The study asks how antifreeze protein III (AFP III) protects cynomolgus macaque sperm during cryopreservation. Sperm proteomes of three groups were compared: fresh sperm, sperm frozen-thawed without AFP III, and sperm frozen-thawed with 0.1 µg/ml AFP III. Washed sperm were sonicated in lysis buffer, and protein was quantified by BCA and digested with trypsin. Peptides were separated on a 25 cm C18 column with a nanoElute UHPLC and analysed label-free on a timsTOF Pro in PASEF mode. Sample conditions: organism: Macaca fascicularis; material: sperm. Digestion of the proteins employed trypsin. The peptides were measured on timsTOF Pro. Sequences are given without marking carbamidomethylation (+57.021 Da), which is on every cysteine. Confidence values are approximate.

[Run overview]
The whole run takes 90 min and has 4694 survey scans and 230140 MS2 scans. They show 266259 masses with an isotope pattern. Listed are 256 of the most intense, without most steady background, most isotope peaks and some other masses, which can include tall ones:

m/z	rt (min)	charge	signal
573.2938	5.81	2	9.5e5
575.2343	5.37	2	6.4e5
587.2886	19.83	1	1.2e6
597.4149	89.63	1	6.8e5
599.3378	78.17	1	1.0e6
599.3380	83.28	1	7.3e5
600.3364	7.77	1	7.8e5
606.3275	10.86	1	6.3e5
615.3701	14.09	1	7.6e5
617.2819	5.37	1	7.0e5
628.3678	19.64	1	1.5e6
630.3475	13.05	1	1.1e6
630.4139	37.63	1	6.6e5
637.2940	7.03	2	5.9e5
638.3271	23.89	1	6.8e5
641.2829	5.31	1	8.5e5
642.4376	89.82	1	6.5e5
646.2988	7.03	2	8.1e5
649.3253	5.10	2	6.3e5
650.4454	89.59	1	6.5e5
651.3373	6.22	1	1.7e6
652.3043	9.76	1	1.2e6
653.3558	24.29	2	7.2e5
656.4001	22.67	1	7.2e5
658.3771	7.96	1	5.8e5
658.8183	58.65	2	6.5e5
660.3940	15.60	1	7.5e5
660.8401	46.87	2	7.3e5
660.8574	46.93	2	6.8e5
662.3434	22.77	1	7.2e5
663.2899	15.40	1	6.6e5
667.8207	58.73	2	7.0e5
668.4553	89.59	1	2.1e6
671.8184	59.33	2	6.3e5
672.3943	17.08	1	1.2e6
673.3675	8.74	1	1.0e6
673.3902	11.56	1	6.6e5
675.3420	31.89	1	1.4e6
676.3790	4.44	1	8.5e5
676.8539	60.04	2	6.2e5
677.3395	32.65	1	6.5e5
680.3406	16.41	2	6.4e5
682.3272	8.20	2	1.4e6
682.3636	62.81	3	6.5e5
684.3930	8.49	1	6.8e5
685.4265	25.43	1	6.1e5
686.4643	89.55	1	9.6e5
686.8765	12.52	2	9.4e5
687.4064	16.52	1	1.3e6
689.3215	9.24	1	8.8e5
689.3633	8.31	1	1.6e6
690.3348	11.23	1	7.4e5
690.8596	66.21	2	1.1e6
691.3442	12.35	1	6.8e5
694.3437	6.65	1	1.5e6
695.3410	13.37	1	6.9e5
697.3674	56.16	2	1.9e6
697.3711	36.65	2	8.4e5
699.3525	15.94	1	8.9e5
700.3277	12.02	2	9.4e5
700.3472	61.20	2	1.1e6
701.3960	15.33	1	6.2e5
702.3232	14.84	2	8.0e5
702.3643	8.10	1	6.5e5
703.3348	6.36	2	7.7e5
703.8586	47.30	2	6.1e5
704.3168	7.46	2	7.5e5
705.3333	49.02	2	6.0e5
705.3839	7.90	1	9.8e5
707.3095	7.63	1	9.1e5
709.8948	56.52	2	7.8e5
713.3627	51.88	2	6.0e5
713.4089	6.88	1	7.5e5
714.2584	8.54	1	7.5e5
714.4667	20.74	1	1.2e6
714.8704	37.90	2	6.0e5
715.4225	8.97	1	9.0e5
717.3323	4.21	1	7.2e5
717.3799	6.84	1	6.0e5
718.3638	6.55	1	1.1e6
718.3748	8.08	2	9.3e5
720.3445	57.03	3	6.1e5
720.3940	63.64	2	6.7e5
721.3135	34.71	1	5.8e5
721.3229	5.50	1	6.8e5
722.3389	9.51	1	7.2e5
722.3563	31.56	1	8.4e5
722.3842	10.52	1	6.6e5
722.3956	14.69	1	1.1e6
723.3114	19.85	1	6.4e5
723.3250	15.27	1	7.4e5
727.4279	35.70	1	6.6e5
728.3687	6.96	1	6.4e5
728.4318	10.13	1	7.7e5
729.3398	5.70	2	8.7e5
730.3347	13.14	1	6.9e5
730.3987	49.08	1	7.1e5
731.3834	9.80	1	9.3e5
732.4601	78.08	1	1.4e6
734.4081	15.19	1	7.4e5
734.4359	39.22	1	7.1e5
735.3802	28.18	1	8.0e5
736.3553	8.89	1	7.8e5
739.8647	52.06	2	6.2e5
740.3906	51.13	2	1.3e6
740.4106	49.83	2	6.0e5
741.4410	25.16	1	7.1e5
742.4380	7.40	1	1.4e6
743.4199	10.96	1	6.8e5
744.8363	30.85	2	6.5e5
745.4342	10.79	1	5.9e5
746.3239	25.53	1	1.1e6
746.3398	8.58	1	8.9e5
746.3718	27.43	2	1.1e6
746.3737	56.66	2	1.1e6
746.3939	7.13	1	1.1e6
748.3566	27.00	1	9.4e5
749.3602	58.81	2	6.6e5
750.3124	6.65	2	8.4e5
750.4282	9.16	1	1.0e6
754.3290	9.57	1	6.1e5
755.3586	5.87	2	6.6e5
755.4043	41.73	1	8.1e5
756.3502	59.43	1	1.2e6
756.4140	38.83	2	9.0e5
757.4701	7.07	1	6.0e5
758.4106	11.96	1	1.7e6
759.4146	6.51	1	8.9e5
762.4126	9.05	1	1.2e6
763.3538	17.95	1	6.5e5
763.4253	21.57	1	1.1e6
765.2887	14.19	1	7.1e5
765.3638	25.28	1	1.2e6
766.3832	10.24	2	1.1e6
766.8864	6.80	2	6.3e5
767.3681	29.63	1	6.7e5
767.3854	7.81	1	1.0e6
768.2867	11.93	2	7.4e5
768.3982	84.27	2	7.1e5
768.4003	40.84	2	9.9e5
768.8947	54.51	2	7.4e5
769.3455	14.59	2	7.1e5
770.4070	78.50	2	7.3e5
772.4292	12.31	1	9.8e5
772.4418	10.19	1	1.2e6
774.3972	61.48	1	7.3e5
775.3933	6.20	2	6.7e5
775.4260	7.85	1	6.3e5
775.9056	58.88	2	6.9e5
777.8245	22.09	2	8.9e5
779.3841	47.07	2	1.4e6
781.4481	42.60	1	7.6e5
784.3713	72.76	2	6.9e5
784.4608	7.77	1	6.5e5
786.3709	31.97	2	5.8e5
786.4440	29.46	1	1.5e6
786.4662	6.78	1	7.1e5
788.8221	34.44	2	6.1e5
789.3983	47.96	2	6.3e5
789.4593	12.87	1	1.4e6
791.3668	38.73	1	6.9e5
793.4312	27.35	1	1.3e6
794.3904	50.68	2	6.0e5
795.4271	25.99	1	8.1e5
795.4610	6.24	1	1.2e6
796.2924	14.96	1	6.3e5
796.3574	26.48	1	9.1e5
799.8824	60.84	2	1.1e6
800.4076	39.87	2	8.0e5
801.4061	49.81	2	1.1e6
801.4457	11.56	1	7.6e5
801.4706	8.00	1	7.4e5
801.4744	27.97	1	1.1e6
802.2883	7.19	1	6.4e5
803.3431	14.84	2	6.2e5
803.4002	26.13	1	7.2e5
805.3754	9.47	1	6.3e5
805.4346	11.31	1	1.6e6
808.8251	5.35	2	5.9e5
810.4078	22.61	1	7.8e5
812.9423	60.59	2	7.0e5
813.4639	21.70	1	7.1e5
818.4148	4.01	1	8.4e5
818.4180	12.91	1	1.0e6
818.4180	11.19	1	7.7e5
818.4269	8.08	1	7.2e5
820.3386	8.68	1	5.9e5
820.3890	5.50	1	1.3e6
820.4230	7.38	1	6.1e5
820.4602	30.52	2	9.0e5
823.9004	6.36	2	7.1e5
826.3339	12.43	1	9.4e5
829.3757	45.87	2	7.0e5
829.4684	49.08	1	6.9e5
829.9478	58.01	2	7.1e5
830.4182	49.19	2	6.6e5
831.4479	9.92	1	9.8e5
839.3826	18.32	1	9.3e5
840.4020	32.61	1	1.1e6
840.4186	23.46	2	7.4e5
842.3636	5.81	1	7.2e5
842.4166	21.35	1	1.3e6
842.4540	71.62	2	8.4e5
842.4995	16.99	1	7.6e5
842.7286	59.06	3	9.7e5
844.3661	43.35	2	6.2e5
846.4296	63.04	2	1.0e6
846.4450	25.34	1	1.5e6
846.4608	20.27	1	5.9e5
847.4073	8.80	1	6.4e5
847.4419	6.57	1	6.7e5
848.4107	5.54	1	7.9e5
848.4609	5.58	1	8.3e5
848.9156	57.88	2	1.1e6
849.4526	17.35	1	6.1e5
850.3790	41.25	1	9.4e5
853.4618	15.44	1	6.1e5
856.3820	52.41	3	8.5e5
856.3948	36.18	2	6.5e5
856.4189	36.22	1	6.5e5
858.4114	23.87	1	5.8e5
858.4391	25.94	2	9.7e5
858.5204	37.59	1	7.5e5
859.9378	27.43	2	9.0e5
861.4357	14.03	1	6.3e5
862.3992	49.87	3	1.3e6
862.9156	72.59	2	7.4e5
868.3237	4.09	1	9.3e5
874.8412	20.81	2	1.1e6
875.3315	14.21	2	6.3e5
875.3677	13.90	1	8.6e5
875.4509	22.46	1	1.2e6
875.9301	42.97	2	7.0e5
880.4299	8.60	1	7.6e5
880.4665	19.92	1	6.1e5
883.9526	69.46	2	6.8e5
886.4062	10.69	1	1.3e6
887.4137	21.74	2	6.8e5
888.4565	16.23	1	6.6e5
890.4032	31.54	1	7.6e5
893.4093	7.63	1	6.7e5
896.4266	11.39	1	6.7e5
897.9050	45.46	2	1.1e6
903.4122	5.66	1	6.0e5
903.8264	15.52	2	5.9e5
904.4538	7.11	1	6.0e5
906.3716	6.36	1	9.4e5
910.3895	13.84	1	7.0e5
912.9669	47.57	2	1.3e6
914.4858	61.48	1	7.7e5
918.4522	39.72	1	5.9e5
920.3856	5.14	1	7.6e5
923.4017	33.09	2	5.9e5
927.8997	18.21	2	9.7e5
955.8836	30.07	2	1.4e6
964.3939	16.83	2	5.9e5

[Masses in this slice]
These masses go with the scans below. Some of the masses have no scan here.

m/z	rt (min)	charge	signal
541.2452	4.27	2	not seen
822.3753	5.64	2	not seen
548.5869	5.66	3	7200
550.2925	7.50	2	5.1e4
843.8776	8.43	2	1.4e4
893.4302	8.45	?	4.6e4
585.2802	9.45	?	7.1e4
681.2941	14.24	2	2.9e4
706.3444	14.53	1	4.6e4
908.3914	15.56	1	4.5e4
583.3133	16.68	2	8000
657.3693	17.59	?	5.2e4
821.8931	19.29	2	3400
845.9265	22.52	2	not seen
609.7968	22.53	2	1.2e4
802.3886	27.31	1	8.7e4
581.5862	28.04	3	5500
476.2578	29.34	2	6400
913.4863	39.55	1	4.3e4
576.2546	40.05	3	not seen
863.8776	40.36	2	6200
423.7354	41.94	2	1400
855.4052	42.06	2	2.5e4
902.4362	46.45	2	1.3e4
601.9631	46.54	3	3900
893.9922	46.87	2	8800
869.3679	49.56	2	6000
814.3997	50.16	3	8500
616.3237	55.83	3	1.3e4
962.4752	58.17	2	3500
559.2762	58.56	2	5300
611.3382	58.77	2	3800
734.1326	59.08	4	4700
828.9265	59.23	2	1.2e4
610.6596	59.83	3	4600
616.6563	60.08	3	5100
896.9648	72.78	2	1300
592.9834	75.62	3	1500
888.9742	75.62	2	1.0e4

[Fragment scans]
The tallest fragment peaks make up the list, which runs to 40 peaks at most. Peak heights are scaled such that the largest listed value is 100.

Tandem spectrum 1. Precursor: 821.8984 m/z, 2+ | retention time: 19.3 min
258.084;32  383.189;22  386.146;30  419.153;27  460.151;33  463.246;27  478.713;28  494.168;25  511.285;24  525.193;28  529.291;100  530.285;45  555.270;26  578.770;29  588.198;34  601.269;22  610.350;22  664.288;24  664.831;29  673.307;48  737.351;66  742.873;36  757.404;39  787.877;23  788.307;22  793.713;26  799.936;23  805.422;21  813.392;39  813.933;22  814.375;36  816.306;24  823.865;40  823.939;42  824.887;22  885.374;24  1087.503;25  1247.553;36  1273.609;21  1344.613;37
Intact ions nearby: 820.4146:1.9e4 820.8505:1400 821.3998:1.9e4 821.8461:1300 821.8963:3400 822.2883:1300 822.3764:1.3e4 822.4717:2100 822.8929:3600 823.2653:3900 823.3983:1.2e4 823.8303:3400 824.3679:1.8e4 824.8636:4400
Call: AVKPCQSDEVPDGIK
How sure: moderate
Alternative assignments: none close
Assignments:
- 511.285: y5-H2O
- 529.291: y5
- 610.350: y6-H2O
- 664.288: y12-NH3++
- 757.404: y7
- 813.392: precursor-NH3++
- 1247.553: y11
- 1344.613: y12

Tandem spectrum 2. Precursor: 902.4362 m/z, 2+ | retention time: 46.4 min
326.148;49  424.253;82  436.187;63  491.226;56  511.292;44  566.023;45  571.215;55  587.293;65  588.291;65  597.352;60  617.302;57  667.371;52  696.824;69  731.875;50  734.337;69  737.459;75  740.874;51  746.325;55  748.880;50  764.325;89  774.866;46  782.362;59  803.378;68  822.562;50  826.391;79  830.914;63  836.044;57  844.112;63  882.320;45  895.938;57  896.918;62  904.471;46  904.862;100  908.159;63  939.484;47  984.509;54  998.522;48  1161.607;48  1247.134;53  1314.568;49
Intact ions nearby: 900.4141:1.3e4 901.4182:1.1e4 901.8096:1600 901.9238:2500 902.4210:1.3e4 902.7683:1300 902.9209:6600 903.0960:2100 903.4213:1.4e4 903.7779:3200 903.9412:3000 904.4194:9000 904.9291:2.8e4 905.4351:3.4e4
Call: SGYQMEKDELLSYIK
How sure: low
Alternative assignments: none close
Assignments:
- 424.253: y7-H2O++
- 436.187: b4
- 748.880: y12++
- 764.325: b13-NH3++

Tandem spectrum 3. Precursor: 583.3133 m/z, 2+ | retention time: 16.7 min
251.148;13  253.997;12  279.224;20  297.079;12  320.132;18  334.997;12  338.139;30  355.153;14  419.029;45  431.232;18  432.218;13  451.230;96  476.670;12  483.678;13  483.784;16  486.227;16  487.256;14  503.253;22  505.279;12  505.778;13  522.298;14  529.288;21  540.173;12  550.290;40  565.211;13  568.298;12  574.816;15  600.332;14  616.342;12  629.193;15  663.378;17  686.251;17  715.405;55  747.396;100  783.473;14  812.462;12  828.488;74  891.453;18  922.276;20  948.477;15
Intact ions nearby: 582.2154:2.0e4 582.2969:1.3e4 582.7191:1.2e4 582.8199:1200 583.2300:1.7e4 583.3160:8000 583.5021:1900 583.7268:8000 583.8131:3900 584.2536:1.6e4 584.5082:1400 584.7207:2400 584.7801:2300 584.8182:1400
Call: [Acetyl]-ASHLVLNNGAK
How sure: very high
Alternative assignments: none close
Assignments:
- 251.148: int HL
- 320.132: b3-H2O
- 338.139: b3
- 451.230: b4
- 486.227: y5-NH3
- 503.253: y5
- 522.298: a5
- 550.290: b5
- 574.816: precursor-NH3++
- 616.342: y6
- 663.378: b6
- 715.405: y7
- 828.488: y8
- 891.453: b8
- 948.477: b9

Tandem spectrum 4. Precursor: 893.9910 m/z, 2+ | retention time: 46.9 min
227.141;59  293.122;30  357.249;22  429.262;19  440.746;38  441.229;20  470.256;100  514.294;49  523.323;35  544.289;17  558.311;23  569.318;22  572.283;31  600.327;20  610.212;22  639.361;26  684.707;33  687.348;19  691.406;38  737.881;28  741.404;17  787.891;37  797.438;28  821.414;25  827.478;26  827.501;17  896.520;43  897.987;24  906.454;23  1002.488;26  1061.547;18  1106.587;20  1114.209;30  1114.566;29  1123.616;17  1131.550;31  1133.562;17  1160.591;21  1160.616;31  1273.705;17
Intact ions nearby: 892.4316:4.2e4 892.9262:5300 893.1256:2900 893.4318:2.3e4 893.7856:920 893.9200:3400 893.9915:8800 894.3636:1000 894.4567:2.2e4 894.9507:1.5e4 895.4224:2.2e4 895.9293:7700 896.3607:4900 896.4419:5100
Call: KGINTLVTYDLVPEPK
How sure: high
Alternative assignments: none close
Assignments:
- 227.141: y2-NH3
- 470.256: y4
- 514.294: b5
- 544.289: b10-H2O++
- 569.318: y5
- 797.438: y7
- 827.501: b8
- 1061.547: y9
- 1160.616: y10
- 1273.705: y11

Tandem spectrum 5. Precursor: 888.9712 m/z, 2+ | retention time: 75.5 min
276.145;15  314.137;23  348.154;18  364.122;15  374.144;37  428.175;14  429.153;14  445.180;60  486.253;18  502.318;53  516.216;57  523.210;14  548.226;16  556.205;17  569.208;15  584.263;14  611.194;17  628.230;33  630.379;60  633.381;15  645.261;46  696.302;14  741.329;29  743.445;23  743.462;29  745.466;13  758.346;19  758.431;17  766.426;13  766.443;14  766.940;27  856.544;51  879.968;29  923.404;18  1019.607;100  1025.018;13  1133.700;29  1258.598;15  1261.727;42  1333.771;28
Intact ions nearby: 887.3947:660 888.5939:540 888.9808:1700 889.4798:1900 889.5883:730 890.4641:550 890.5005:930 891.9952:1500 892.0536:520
Call: MNQAAELYLIQIIEK
How sure: very high
Alternative assignments: none close
Assignments:
- 374.144: b3
- 445.180: b4
- 502.318: y4
- 516.216: b5
- 628.230: b6-NH3
- 630.379: y5
- 645.261: b6
- 741.329: b7-NH3
- 743.462: y6
- 758.346: b7
- 766.443: y13++
- 856.544: y7
- 879.968: precursor-H2O++
- 1019.607: y8
- 1258.598: b11-NH3
- 1261.727: y10

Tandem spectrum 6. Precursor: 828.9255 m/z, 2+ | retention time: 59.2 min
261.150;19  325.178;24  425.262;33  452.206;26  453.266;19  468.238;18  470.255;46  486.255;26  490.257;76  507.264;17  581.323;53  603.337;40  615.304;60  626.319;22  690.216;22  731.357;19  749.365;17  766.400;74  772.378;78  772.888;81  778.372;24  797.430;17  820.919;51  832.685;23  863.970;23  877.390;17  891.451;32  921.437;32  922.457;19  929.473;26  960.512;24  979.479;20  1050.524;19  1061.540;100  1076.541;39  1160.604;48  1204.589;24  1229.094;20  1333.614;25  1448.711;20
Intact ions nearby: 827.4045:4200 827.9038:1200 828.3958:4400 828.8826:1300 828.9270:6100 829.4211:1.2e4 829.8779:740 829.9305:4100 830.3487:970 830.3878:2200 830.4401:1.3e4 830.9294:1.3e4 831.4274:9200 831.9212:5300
Call: LPIEQFYYLTQNK
How sure: very high
Alternative assignments: none close
Assignments:
- 261.150: y2
- 453.266: b4
- 468.238: int PIEQ
- 490.257: y4
- 581.323: b5
- 603.337: y5
- 615.304: int PIEQF
- 766.400: y6
- 772.378: y12++
- 778.372: int PIEQFY
- 891.451: b7
- 929.473: y7
- 1076.541: y8
- 1204.589: y9

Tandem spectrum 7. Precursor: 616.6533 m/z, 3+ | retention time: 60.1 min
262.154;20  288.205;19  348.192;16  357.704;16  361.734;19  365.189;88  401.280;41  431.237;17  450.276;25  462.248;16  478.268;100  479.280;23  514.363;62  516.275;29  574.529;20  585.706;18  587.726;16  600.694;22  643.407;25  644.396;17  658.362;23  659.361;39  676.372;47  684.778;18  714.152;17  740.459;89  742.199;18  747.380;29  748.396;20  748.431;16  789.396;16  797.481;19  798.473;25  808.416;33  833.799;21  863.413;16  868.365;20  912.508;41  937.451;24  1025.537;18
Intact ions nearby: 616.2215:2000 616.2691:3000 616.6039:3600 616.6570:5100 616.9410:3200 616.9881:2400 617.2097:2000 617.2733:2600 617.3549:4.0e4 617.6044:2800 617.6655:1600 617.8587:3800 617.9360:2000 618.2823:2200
Call: NLHIPTMEN[Deamidated]GPELILR
How sure: very high
Alternative assignments: none close
Assignments:
- 288.205: y2
- 361.734: y6-H2O++
- 365.189: b3
- 401.280: y3
- 450.276: a4
- 478.268: b4
- 514.363: y4
- 643.407: y5
- 658.362: b6-H2O
- 676.372: b6
- 740.459: y6
- 789.396: b7-H2O
- 797.481: y7
- 912.508: y8

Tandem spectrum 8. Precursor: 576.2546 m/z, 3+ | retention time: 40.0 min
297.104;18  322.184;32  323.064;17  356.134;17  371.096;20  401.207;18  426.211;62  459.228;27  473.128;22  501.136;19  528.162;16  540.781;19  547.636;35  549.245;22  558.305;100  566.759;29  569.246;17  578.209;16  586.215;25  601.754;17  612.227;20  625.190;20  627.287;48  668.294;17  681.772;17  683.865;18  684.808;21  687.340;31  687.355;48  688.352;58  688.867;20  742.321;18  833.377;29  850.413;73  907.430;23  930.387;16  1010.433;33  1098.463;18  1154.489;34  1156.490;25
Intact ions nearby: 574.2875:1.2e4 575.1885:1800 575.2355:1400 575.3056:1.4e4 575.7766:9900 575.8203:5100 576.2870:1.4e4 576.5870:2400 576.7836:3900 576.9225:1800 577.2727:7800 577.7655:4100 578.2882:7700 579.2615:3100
Call: LDMNVGSCYEVHFR
How sure: very high
Alternative assignments: none close
Assignments:
- 322.184: y2
- 549.245: y8++
- 558.305: y4
- 569.246: y9-NH3++
- 627.287: y10++
- 687.355: y5
- 833.377: y6-NH3
- 850.413: y6
- 1010.433: y7
- 1154.489: y9

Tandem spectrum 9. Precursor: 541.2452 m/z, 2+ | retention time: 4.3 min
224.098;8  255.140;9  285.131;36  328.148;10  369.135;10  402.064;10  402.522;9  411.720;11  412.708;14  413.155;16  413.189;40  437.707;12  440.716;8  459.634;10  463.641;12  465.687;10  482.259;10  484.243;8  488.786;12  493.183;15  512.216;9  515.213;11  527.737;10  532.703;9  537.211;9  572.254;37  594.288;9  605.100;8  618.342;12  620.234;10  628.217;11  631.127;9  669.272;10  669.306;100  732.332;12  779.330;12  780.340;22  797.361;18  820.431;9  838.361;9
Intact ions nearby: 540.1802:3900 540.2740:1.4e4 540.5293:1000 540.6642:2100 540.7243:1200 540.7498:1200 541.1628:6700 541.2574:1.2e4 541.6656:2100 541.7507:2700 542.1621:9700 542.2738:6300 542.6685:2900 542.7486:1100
Call: FHQPHMER
How sure: low
Alternative assignments: none close
Assignments:
- 285.131: b2
- 413.189: b3
- 572.254: y4
- 669.306: y5
- 780.340: y6-NH3
- 797.361: y6

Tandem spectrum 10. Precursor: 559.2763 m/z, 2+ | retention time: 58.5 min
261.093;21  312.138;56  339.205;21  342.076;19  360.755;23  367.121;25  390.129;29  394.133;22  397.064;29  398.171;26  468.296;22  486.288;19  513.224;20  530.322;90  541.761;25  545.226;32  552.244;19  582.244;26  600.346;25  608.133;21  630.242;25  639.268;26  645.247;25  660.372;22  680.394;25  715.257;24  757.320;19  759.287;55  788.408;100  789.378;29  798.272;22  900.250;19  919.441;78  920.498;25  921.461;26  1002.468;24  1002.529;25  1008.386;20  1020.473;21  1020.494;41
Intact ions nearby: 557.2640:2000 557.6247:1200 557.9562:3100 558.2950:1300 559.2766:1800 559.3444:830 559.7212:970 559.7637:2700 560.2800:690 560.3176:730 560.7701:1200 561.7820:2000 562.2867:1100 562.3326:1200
Call: PTMEEGNIVK
How sure: very high
Alternative assignments: none close
Assignments:
- 312.138: b3-H2O
- 390.129: int MEE
- 530.322: y5
- 645.247: b6
- 759.287: b7
- 788.408: y7
- 919.441: y8
- 1002.468: y9-H2O
- 1020.494: y9

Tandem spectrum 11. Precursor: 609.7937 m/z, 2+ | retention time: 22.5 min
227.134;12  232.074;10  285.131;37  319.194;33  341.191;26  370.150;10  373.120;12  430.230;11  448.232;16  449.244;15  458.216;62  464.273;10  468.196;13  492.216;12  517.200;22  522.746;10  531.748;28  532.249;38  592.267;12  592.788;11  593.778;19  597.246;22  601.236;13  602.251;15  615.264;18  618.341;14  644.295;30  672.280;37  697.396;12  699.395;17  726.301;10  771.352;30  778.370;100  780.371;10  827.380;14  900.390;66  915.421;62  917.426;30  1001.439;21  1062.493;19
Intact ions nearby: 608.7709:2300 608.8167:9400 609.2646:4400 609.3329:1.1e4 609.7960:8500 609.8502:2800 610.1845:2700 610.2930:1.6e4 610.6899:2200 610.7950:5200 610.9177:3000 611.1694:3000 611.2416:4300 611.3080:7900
Call: GVFHCAVETAK
How sure: very high
Alternative assignments: none close
Assignments:
- 232.074: int CA
- 285.131: int FH
- 319.194: y3
- 430.230: y4-H2O
- 448.232: y4
- 458.216: y8++
- 468.196: int HCAV
- 492.216: b9-H2O++
- 522.746: y9-H2O++
- 531.748: y9++
- 618.341: y6
- 672.280: b6
- 771.352: b7
- 778.370: y7
- 900.390: b8
- 915.421: y8
- 1001.439: b9
- 1062.493: y9

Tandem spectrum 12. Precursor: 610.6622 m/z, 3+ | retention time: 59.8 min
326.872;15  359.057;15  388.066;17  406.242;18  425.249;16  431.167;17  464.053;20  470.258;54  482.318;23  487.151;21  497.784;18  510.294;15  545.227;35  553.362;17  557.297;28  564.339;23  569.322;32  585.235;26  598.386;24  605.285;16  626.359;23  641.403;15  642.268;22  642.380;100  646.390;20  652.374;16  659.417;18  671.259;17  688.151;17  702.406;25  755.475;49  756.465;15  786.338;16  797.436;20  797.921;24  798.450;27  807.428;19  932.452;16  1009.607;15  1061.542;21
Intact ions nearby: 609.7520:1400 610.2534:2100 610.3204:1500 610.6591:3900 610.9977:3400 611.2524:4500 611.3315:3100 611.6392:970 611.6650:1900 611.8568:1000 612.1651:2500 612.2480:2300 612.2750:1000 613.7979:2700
Call: K[Carbamyl]GINTLVTYDLVPEPK
How sure: low
Alternative assignments: none close
Assignments:
- 470.258: y4
- 557.297: b5
- 569.322: y5
- 652.374: b6-H2O
- 797.436: y7
- 1061.542: y9

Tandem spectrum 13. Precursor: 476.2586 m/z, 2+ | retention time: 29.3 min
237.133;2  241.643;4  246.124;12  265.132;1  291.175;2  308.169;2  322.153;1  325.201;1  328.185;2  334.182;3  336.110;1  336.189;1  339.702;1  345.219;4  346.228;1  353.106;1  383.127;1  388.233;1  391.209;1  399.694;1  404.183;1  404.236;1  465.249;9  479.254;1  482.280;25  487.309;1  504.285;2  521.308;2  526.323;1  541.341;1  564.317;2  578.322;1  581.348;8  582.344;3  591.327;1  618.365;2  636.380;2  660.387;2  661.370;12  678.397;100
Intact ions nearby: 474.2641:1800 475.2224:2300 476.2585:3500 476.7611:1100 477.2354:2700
Call: CIPVHGIR
How sure: very high
Alternative assignments: none close
Assignments:
- 237.133: int VH
- 241.643: y4++
- 246.124: a2
- 291.175: y5++
- 308.169: int HGI
- 334.182: int PVH
- 339.702: y6++
- 345.219: y3
- 465.249: y4-NH3
- 482.280: y4
- 504.285: int PVHGI
- 564.317: y5-NH3
- 581.348: y5
- 661.370: y6-NH3
- 678.397: y6

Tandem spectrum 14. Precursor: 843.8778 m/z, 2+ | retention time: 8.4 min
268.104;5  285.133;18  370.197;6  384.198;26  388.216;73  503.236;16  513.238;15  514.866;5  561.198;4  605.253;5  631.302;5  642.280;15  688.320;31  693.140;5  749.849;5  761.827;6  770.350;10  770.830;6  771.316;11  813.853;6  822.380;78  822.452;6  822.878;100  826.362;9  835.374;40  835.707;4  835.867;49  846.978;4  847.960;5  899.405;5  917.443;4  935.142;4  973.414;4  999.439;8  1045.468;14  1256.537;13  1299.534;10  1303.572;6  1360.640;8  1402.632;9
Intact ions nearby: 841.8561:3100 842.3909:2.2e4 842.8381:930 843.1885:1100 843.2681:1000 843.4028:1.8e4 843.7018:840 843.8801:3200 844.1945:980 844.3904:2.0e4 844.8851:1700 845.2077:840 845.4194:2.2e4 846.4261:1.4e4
Call: FHVEEEGK[Carbamyl]GQDPSGK
How sure: high
Alternative assignments: none close
Assignments:
- 285.133: b2
- 384.198: b3
- 388.216: y4
- 503.236: y5
- 513.238: b4
- 631.302: y6
- 642.280: b5
- 688.320: y7
- 761.827: b14-H2O++
- 770.350: y14++
- 770.830: b14++
- 771.316: b6
- 835.374: precursor-NH3++
- 899.405: y9-NH3
- 999.439: b8
- 1045.468: y10
- 1299.534: b11
- 1303.572: y12
- 1402.632: y13

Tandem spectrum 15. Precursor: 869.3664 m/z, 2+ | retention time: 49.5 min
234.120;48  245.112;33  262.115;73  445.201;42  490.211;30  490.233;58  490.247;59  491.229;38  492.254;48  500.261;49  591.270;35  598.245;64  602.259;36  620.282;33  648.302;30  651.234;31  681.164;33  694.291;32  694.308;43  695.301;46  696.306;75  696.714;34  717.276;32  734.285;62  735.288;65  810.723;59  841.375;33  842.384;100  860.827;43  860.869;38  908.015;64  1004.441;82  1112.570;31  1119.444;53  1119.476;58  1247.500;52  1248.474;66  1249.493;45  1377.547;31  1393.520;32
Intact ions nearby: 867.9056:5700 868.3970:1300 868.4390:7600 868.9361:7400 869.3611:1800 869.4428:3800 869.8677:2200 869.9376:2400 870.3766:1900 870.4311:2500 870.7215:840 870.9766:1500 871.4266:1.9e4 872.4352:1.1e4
Call: FNVEEDYFSDYGPR
How sure: very high
Alternative assignments: none close
Assignments:
- 234.120: a2
- 262.115: b2
- 490.233: b4
- 492.254: y4
- 694.308: y6
- 717.276: b6-NH3
- 734.285: b6
- 841.375: y7
- 860.869: precursor-NH3++
- 1004.441: y8
- 1119.476: y9
- 1377.547: y11

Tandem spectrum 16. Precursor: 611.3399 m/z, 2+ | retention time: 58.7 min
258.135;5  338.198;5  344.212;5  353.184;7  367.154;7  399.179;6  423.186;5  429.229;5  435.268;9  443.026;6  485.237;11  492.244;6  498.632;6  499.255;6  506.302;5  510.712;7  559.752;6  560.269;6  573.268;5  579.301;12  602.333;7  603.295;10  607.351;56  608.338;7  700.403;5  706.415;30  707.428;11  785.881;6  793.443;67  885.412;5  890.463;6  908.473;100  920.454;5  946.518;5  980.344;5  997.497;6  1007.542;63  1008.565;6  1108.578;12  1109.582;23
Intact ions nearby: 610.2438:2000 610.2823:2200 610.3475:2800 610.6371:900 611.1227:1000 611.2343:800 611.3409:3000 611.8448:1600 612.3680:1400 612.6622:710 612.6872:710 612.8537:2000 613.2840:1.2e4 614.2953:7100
Call: ITVDSVTAFLR
How sure: very high
Alternative assignments: none close
Assignments:
- 429.229: b4
- 435.268: y3
- 506.302: y4
- 602.333: precursor-H2O++
- 607.351: y5
- 706.415: y6
- 793.443: y7
- 890.463: y8-H2O
- 908.473: y8
- 1007.542: y9
- 1108.578: y10

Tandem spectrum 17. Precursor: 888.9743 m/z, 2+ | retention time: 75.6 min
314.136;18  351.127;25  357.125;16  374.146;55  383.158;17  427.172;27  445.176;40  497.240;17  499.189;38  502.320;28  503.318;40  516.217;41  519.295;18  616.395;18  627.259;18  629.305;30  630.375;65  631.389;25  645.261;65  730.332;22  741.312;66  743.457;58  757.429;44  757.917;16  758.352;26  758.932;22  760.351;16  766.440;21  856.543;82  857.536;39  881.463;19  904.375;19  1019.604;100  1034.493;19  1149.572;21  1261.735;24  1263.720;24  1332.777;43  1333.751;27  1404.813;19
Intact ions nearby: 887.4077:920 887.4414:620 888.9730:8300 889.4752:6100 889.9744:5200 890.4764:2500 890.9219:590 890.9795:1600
Same precursor as scan 5 and at about the same time. The peaks in common include scan 5's b7, y4, y5, y6, y7, y8, y10 and y13++.
Call: MNQAAELYLIQIIEK
How sure: very high
Alternative assignments: none close
Assignments:
- 357.125: b3-NH3
- 374.146: b3
- 427.172: b4-H2O
- 445.176: b4
- 499.189: b5-NH3
- 502.320: y4
- 503.318: int LYLI
- 516.217: b5
- 627.259: b6-H2O
- 630.375: y5
- 645.261: b6
- 741.312: b7-NH3
- 743.457: y6
- 757.429: y13-H2O++
- 757.917: y13-NH3++
- 758.352: b7
- 766.440: y13++
- 856.543: y7
- 904.375: b8-NH3
- 1019.604: y8
- 1034.493: b9
- 1261.735: y10
- 1332.777: y11

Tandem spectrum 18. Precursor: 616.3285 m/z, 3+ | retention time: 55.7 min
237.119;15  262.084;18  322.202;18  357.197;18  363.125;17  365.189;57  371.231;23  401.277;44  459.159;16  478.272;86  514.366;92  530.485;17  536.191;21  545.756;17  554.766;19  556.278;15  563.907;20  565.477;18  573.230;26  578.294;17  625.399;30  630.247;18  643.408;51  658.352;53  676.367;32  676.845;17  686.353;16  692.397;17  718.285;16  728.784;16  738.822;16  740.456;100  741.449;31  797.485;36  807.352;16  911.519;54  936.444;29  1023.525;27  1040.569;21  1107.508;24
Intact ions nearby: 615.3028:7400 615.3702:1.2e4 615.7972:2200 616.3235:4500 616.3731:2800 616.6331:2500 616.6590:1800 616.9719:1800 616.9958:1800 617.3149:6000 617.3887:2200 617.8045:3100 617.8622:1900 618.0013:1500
Relative to scan 7, the neutral mass is about 0.97 Da lighter. The peaks in common include that scan's b3, b4, b6, y3, y4, y5, y6 and y7. Shifted by that mass: that scan's y8 to 911.519.
Call: NLHIPTMENGPELILR
How sure: very high
Alternative assignments: none close
Assignments:
- 322.202: y5++
- 365.189: b3
- 401.277: y3
- 478.272: b4
- 514.366: y4
- 545.756: b10-NH3++
- 573.230: int PTMEN
- 625.399: y5-H2O
- 630.247: int PTMENG
- 643.408: y5
- 658.352: b6-H2O
- 676.367: b6
- 676.845: y12-NH3++
- 740.456: y6
- 797.485: y7
- 911.519: y8
- 936.444: b8
- 1023.525: y9-NH3
- 1040.569: y9
- 1107.508: b10

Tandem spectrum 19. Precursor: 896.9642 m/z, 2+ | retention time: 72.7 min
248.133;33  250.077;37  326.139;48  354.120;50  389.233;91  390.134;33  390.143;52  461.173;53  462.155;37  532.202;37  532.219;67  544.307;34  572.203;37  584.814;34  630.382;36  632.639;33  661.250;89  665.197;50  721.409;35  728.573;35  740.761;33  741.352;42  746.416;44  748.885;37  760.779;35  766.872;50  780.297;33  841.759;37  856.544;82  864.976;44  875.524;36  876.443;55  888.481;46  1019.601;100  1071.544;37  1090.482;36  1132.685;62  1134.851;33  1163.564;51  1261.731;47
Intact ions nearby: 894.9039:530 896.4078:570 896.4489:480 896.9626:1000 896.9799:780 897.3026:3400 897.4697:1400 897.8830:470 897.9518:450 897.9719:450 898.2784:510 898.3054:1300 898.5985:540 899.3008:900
Against scan 17, this peptide measures about 15.98 Da heavier. Recurring here: that scan's y5, y7, y8 and y10. Shifted by that mass: that scan's b6 to 661.250.
Call: M[Oxidation]NQAAELYLIQIIEK
How sure: very high
Alternative assignments: none close
Assignments:
- 389.233: y3
- 390.143: b3
- 461.173: b4
- 532.219: b5
- 630.382: y5
- 661.250: b6
- 856.544: y7
- 864.976: precursor-CH4SO++
- 888.481: precursor-NH3++
- 1019.601: y8
- 1132.685: y9
- 1163.564: b10
- 1261.731: y10

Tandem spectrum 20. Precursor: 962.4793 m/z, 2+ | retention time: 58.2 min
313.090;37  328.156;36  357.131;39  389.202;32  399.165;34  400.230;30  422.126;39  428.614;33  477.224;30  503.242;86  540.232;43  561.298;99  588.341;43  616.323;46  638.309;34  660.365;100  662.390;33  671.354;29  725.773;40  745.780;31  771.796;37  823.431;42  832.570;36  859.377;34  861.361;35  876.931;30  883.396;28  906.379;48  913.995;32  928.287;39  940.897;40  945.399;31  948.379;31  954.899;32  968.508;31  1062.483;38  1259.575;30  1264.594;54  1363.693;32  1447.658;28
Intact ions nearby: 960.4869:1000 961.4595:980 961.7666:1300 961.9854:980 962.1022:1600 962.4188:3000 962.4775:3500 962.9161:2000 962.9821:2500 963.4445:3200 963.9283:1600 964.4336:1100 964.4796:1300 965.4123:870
Call: GGAVYLVYDQELLGPSDK
How sure: high
Alternative assignments: none close
Assignments:
- 503.242: y5
- 561.298: b6
- 616.323: y6
- 660.365: b7
- 823.431: b8
- 1264.594: y11

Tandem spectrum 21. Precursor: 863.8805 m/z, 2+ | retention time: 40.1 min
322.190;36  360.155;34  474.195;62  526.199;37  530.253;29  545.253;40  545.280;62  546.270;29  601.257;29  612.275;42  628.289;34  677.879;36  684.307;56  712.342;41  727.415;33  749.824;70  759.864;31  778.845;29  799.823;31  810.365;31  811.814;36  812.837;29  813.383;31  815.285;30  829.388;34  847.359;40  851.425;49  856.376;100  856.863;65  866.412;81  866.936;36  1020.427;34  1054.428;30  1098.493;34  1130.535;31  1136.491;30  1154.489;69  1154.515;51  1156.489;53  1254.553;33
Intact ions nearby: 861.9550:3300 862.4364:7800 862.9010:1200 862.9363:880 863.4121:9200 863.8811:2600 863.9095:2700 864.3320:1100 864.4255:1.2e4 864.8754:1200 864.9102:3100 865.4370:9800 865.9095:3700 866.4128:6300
Call: LDMNVGSCYEVHFR
How sure: high
Alternative assignments: none close
Assignments:
- 322.190: y2
- 360.155: b3
- 474.195: b4
- 612.275: b6-H2O
- 684.307: y11++
- 749.824: y12++
- 1136.491: y9-H2O
- 1154.515: y9

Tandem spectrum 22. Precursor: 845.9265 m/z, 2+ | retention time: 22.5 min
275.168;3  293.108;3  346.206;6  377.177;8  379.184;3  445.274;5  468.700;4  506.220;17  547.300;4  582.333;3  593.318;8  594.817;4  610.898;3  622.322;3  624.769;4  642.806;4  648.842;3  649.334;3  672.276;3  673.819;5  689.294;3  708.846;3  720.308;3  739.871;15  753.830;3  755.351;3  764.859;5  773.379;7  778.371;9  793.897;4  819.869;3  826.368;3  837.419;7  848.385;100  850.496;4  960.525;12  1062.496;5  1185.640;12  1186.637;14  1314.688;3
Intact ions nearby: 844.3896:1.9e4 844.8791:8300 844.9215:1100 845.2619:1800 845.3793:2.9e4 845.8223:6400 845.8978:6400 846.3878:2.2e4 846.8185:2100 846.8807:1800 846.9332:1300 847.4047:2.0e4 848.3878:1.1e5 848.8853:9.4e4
Call: NVYEPQLQHHVAQK
How sure: very high
Alternative assignments: none close
Assignments:
- 275.168: y2
- 346.206: y3
- 377.177: b3
- 445.274: y4
- 506.220: b4
- 582.333: y5
- 593.318: y10++
- 648.842: y11-H2O++
- 649.334: y11-NH3++
- 708.846: b12++
- 837.419: precursor-NH3++
- 960.525: y8
- 1185.640: y10
- 1186.637: y10 isotope
- 1314.688: y11

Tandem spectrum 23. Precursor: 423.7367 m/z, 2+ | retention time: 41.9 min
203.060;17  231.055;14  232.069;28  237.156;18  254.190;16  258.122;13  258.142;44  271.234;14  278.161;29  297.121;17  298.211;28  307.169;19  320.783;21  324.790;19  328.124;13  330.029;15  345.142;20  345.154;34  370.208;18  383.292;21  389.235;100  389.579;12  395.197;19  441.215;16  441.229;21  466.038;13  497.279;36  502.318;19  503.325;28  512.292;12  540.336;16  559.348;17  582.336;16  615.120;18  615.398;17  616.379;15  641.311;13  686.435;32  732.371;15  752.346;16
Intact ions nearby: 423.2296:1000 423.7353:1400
Call: CALLLEK
How sure: high
Alternative assignments: none close
Assignments:
- 232.069: b2
- 258.142: y2-H2O
- 298.211: int ALL
- 345.154: b3
- 389.235: y3
- 502.318: y4
- 615.398: y5
- 686.435: y6

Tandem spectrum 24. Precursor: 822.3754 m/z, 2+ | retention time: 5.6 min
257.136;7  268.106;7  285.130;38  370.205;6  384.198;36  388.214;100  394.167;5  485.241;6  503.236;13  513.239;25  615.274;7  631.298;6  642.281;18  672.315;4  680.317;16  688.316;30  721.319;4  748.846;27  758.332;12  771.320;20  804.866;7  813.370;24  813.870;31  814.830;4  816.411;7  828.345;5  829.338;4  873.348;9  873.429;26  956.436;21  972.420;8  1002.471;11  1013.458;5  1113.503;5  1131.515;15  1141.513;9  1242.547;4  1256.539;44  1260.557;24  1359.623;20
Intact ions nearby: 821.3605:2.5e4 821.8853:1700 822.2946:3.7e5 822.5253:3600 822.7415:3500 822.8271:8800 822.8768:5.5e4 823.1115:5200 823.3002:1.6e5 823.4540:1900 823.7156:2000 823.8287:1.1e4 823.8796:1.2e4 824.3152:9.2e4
Against scan 14, the neutral mass is about 43.00 Da lighter. Recurring here: scan 14's b3, b4, b5, b6, y4, y5, y6 and y7. Moved by the same mass: that scan's b8 to 956.436, b11 to 1256.539, y10 to 1002.471, y12 to 1260.557, y13 to 1359.623.
Call: FHVEEEGKGQDPSGK
How sure: very high
Alternative assignments: none close
Assignments:
- 257.136: a2
- 285.130: b2
- 370.205: y4-H2O
- 384.198: b3
- 388.214: y4
- 485.241: a4
- 503.236: y5
- 513.239: b4
- 631.298: y6
- 642.281: b5
- 680.317: y13++
- 688.316: y7
- 748.846: y14++
- 771.320: b6
- 813.370: precursor-H2O++
- 813.870: precursor-NH3++
- 816.411: y8
- 828.345: b7
- 873.429: y9
- 956.436: b8
- 1002.471: y10
- 1013.458: b9
- 1113.503: y11-H2O
- 1131.515: y11
- 1141.513: b10
- 1242.547: y12-H2O
- 1256.539: b11
- 1260.557: y12
- 1359.623: y13

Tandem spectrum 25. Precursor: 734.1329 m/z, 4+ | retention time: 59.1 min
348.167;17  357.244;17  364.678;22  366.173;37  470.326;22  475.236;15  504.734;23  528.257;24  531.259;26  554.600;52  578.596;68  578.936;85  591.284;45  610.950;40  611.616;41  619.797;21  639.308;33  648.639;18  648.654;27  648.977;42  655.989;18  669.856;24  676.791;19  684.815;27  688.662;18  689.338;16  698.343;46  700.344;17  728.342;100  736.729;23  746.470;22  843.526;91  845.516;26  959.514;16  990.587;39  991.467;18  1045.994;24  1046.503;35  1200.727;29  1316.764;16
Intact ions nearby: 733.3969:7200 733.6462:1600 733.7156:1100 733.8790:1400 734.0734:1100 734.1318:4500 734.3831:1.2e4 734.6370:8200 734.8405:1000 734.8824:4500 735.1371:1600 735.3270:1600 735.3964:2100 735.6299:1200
Call: HLDPQHPQTIEQGHDPLFPIYLPLK
How sure: high
Alternative assignments: none close
Assignments:
- 348.167: b3-H2O
- 357.244: y3
- 364.678: b6++
- 366.173: b3
- 470.326: y4
- 578.596: b15+++
- 591.284: b5
- 610.950: b16+++
- 648.654: b17+++
- 700.344: a6
- 728.342: b6
- 746.470: y6
- 843.526: y7
- 990.587: y8
- 1045.994: b18++
- 1046.503: b18++ isotope
- 1200.727: y10

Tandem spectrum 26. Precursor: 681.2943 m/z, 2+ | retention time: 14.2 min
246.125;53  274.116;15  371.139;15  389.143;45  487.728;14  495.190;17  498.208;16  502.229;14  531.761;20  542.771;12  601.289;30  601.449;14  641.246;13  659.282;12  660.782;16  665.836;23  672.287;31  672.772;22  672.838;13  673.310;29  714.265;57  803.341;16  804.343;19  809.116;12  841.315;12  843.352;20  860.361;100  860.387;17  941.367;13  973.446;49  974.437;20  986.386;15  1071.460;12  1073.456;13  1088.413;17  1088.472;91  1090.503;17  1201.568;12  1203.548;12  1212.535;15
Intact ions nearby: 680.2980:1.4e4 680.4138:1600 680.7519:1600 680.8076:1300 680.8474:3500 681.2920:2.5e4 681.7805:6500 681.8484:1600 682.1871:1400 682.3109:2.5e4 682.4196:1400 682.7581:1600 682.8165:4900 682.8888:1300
Call: CIDLGSDSEHTK
How sure: very high
Alternative assignments: none close
Assignments:
- 246.125: a2
- 274.116: b2
- 371.139: b3-H2O
- 389.143: b3
- 502.229: b4
- 601.289: y5
- 672.287: precursor-H2O++
- 672.772: precursor-NH3++
- 803.341: y7
- 843.352: y8-NH3
- 860.361: y8
- 973.446: y9
- 1071.460: y10-NH3
- 1088.472: y10
- 1201.568: y11

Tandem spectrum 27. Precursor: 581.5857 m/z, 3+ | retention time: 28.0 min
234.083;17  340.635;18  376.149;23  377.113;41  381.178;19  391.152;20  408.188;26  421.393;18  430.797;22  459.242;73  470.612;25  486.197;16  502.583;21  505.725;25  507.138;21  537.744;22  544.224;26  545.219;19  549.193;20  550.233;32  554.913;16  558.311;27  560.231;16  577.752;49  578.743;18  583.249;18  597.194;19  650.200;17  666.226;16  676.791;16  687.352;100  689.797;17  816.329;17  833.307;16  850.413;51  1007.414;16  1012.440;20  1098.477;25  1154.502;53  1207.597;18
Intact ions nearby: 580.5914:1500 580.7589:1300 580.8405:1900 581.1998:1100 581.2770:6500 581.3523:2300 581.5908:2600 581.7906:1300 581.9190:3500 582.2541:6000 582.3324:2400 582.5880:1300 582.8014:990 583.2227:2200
Relative to scan 8, the neutral mass is about 15.99 Da heavier. The peaks in common include scan 8's y4, y5, y6 and y9.
Call: LDM[Oxidation]NVGSCYEVHFR
How sure: very high
Alternative assignments: none close
Assignments:
- 376.149: b3
- 377.113: int DM[Oxidation]N
- 459.242: y3
- 505.725: y7++
- 558.311: y4
- 577.752: y9++
- 687.352: y5
- 850.413: y6
- 1154.502: y9

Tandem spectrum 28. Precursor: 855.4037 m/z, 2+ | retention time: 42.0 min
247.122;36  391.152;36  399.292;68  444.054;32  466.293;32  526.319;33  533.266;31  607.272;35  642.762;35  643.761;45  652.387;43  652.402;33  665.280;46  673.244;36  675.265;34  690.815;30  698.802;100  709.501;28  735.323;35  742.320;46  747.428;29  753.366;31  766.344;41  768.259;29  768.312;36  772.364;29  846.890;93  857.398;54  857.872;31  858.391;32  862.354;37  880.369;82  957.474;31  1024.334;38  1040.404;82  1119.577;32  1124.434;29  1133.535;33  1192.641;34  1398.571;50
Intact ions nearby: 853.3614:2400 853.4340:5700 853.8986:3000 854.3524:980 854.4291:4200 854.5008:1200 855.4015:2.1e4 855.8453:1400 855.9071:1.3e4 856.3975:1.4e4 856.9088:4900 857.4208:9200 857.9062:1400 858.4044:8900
Call: ILSLGSVCNTGLCCR
How sure: high
Alternative assignments: none close
Assignments:
- 466.293: b5-H2O
- 652.402: b7-H2O
- 665.280: y5
- 698.802: y12++
- 742.320: y13++
- 846.890: precursor-NH3++
- 862.354: y7-H2O
- 880.369: y7
- 1040.404: y8

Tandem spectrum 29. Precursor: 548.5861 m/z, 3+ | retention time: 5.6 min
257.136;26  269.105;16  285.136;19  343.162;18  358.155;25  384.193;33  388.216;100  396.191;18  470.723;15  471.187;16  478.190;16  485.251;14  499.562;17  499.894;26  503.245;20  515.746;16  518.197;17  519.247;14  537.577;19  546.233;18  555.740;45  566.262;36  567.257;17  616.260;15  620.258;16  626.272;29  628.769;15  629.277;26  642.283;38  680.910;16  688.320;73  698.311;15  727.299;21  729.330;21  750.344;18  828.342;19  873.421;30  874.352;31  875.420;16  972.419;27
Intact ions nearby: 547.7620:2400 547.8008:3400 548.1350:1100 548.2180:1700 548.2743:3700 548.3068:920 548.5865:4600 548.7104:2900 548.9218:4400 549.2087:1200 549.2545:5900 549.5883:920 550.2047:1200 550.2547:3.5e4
Same neutral mass as scan 24, in a different charge state and at about the same time. Recurring here: that scan's b2, b3, b5, b7, y4, y5 and y7.
Call: FHVEEEGKGQDPSGK
How sure: very high
Alternative assignments: none close
Assignments:
- 257.136: a2
- 285.136: b2
- 384.193: b3
- 388.216: y4
- 503.245: y5
- 566.262: y11++
- 620.258: b11-NH3++
- 628.769: b11++
- 642.283: b5
- 688.320: y7
- 828.342: b7

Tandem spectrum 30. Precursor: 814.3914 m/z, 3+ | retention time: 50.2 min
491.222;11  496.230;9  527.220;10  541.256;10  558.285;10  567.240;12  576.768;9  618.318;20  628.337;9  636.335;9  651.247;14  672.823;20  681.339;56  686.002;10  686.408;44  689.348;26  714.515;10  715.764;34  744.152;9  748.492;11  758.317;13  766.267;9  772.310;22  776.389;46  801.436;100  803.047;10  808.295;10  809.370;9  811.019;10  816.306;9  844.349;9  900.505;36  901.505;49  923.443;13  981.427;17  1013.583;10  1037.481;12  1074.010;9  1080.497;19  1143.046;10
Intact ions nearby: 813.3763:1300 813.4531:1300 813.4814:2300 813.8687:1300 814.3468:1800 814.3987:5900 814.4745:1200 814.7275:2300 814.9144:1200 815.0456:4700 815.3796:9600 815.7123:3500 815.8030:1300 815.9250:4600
Call: YAFGQEK[Carbamyl]NVPLNNFSADQVTR
How sure: very low
Alternative assignments: none close
Assignments:
- 491.222: b8++
- 567.240: b5
- 618.318: y5
- 672.823: y12-NH3++
- 681.339: y12++
- 689.348: y6
- 776.389: y7
- 923.443: y8
- 981.427: b8
- 1037.481: y9
- 1080.497: b9

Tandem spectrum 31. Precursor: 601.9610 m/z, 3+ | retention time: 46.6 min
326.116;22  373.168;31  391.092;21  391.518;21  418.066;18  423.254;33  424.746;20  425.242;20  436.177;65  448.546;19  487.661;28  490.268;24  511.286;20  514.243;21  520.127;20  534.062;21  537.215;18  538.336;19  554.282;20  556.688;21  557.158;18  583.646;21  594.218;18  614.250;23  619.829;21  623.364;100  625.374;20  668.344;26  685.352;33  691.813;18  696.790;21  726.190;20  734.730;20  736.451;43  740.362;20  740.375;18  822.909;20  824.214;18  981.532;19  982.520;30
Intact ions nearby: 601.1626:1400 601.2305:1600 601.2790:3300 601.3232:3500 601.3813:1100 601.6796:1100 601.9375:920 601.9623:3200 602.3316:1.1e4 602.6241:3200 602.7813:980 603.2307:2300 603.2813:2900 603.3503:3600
Call: SGYQMEKDELLSYIK
How sure: low
Alternative assignments: none close
Assignments:
- 423.254: y3
- 424.746: y7-NH3++
- 436.177: b4
- 736.451: y6
- 740.375: y12-NH3++

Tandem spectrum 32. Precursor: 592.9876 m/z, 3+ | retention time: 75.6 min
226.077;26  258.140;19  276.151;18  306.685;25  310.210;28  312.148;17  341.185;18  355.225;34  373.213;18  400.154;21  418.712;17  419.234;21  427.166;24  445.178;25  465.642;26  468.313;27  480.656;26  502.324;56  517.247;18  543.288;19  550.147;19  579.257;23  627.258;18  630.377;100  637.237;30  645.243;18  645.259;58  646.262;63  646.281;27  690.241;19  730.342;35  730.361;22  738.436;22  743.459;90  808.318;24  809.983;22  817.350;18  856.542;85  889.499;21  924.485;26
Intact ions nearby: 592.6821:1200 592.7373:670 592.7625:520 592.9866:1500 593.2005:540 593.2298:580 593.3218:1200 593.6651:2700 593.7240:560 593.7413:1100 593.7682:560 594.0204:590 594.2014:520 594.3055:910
The same neutral mass as scan 17, at another charge and at about the same time. Recurring here: scan 17's b4, b6, y4, y5, y6 and y7.
Call: MNQAAELYLIQIIEK
How sure: very high
Alternative assignments: none close
Assignments:
- 258.140: y2-H2O
- 276.151: y2
- 306.685: y5-H2O++
- 445.178: b4
- 468.313: int LIQI
- 502.324: y4
- 630.377: y5
- 645.259: b6
- 743.459: y6
- 856.542: y7

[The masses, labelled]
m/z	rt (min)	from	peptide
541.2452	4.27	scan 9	FHQPHMER (only a guess)
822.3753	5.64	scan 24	FHVEEEGKGQDPSGK
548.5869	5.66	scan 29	FHVEEEGKGQDPSGK
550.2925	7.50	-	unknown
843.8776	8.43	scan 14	FHVEEEGK[Carbamyl]GQDPSGK
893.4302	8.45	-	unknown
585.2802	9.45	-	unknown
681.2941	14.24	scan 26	CIDLGSDSEHTK
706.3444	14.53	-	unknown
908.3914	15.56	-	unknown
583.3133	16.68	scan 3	[Acetyl]-ASHLVLNNGAK
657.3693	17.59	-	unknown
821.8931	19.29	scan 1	AVKPCQSDEVPDGIK (uncertain)
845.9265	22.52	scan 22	NVYEPQLQHHVAQK
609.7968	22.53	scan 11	GVFHCAVETAK
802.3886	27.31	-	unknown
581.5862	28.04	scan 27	LDM[Oxidation]NVGSCYEVHFR
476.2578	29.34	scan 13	CIPVHGIR
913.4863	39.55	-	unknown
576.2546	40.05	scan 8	LDMNVGSCYEVHFR
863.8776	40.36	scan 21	LDMNVGSCYEVHFR
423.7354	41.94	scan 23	CALLLEK
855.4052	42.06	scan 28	ILSLGSVCNTGLCCR
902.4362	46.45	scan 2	SGYQMEKDELLSYIK (uncertain)
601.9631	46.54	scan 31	SGYQMEKDELLSYIK (uncertain)
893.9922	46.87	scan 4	KGINTLVTYDLVPEPK
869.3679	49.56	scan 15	FNVEEDYFSDYGPR
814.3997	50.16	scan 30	YAFGQEK[Carbamyl]NVPLNNFSADQVTR (only a guess)
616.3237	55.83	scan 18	NLHIPTMENGPELILR
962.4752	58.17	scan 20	GGAVYLVYDQELLGPSDK
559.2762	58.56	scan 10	PTMEEGNIVK
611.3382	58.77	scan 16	ITVDSVTAFLR
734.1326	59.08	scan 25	HLDPQHPQTIEQGHDPLFPIYLPLK
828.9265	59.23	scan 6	LPIEQFYYLTQNK
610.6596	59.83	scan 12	K[Carbamyl]GINTLVTYDLVPEPK (only a guess)
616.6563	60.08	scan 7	NLHIPTMEN[Deamidated]GPELILR
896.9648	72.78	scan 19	M[Oxidation]NQAAELYLIQIIEK
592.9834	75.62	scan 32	MNQAAELYLIQIIEK
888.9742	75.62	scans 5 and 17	MNQAAELYLIQIIEK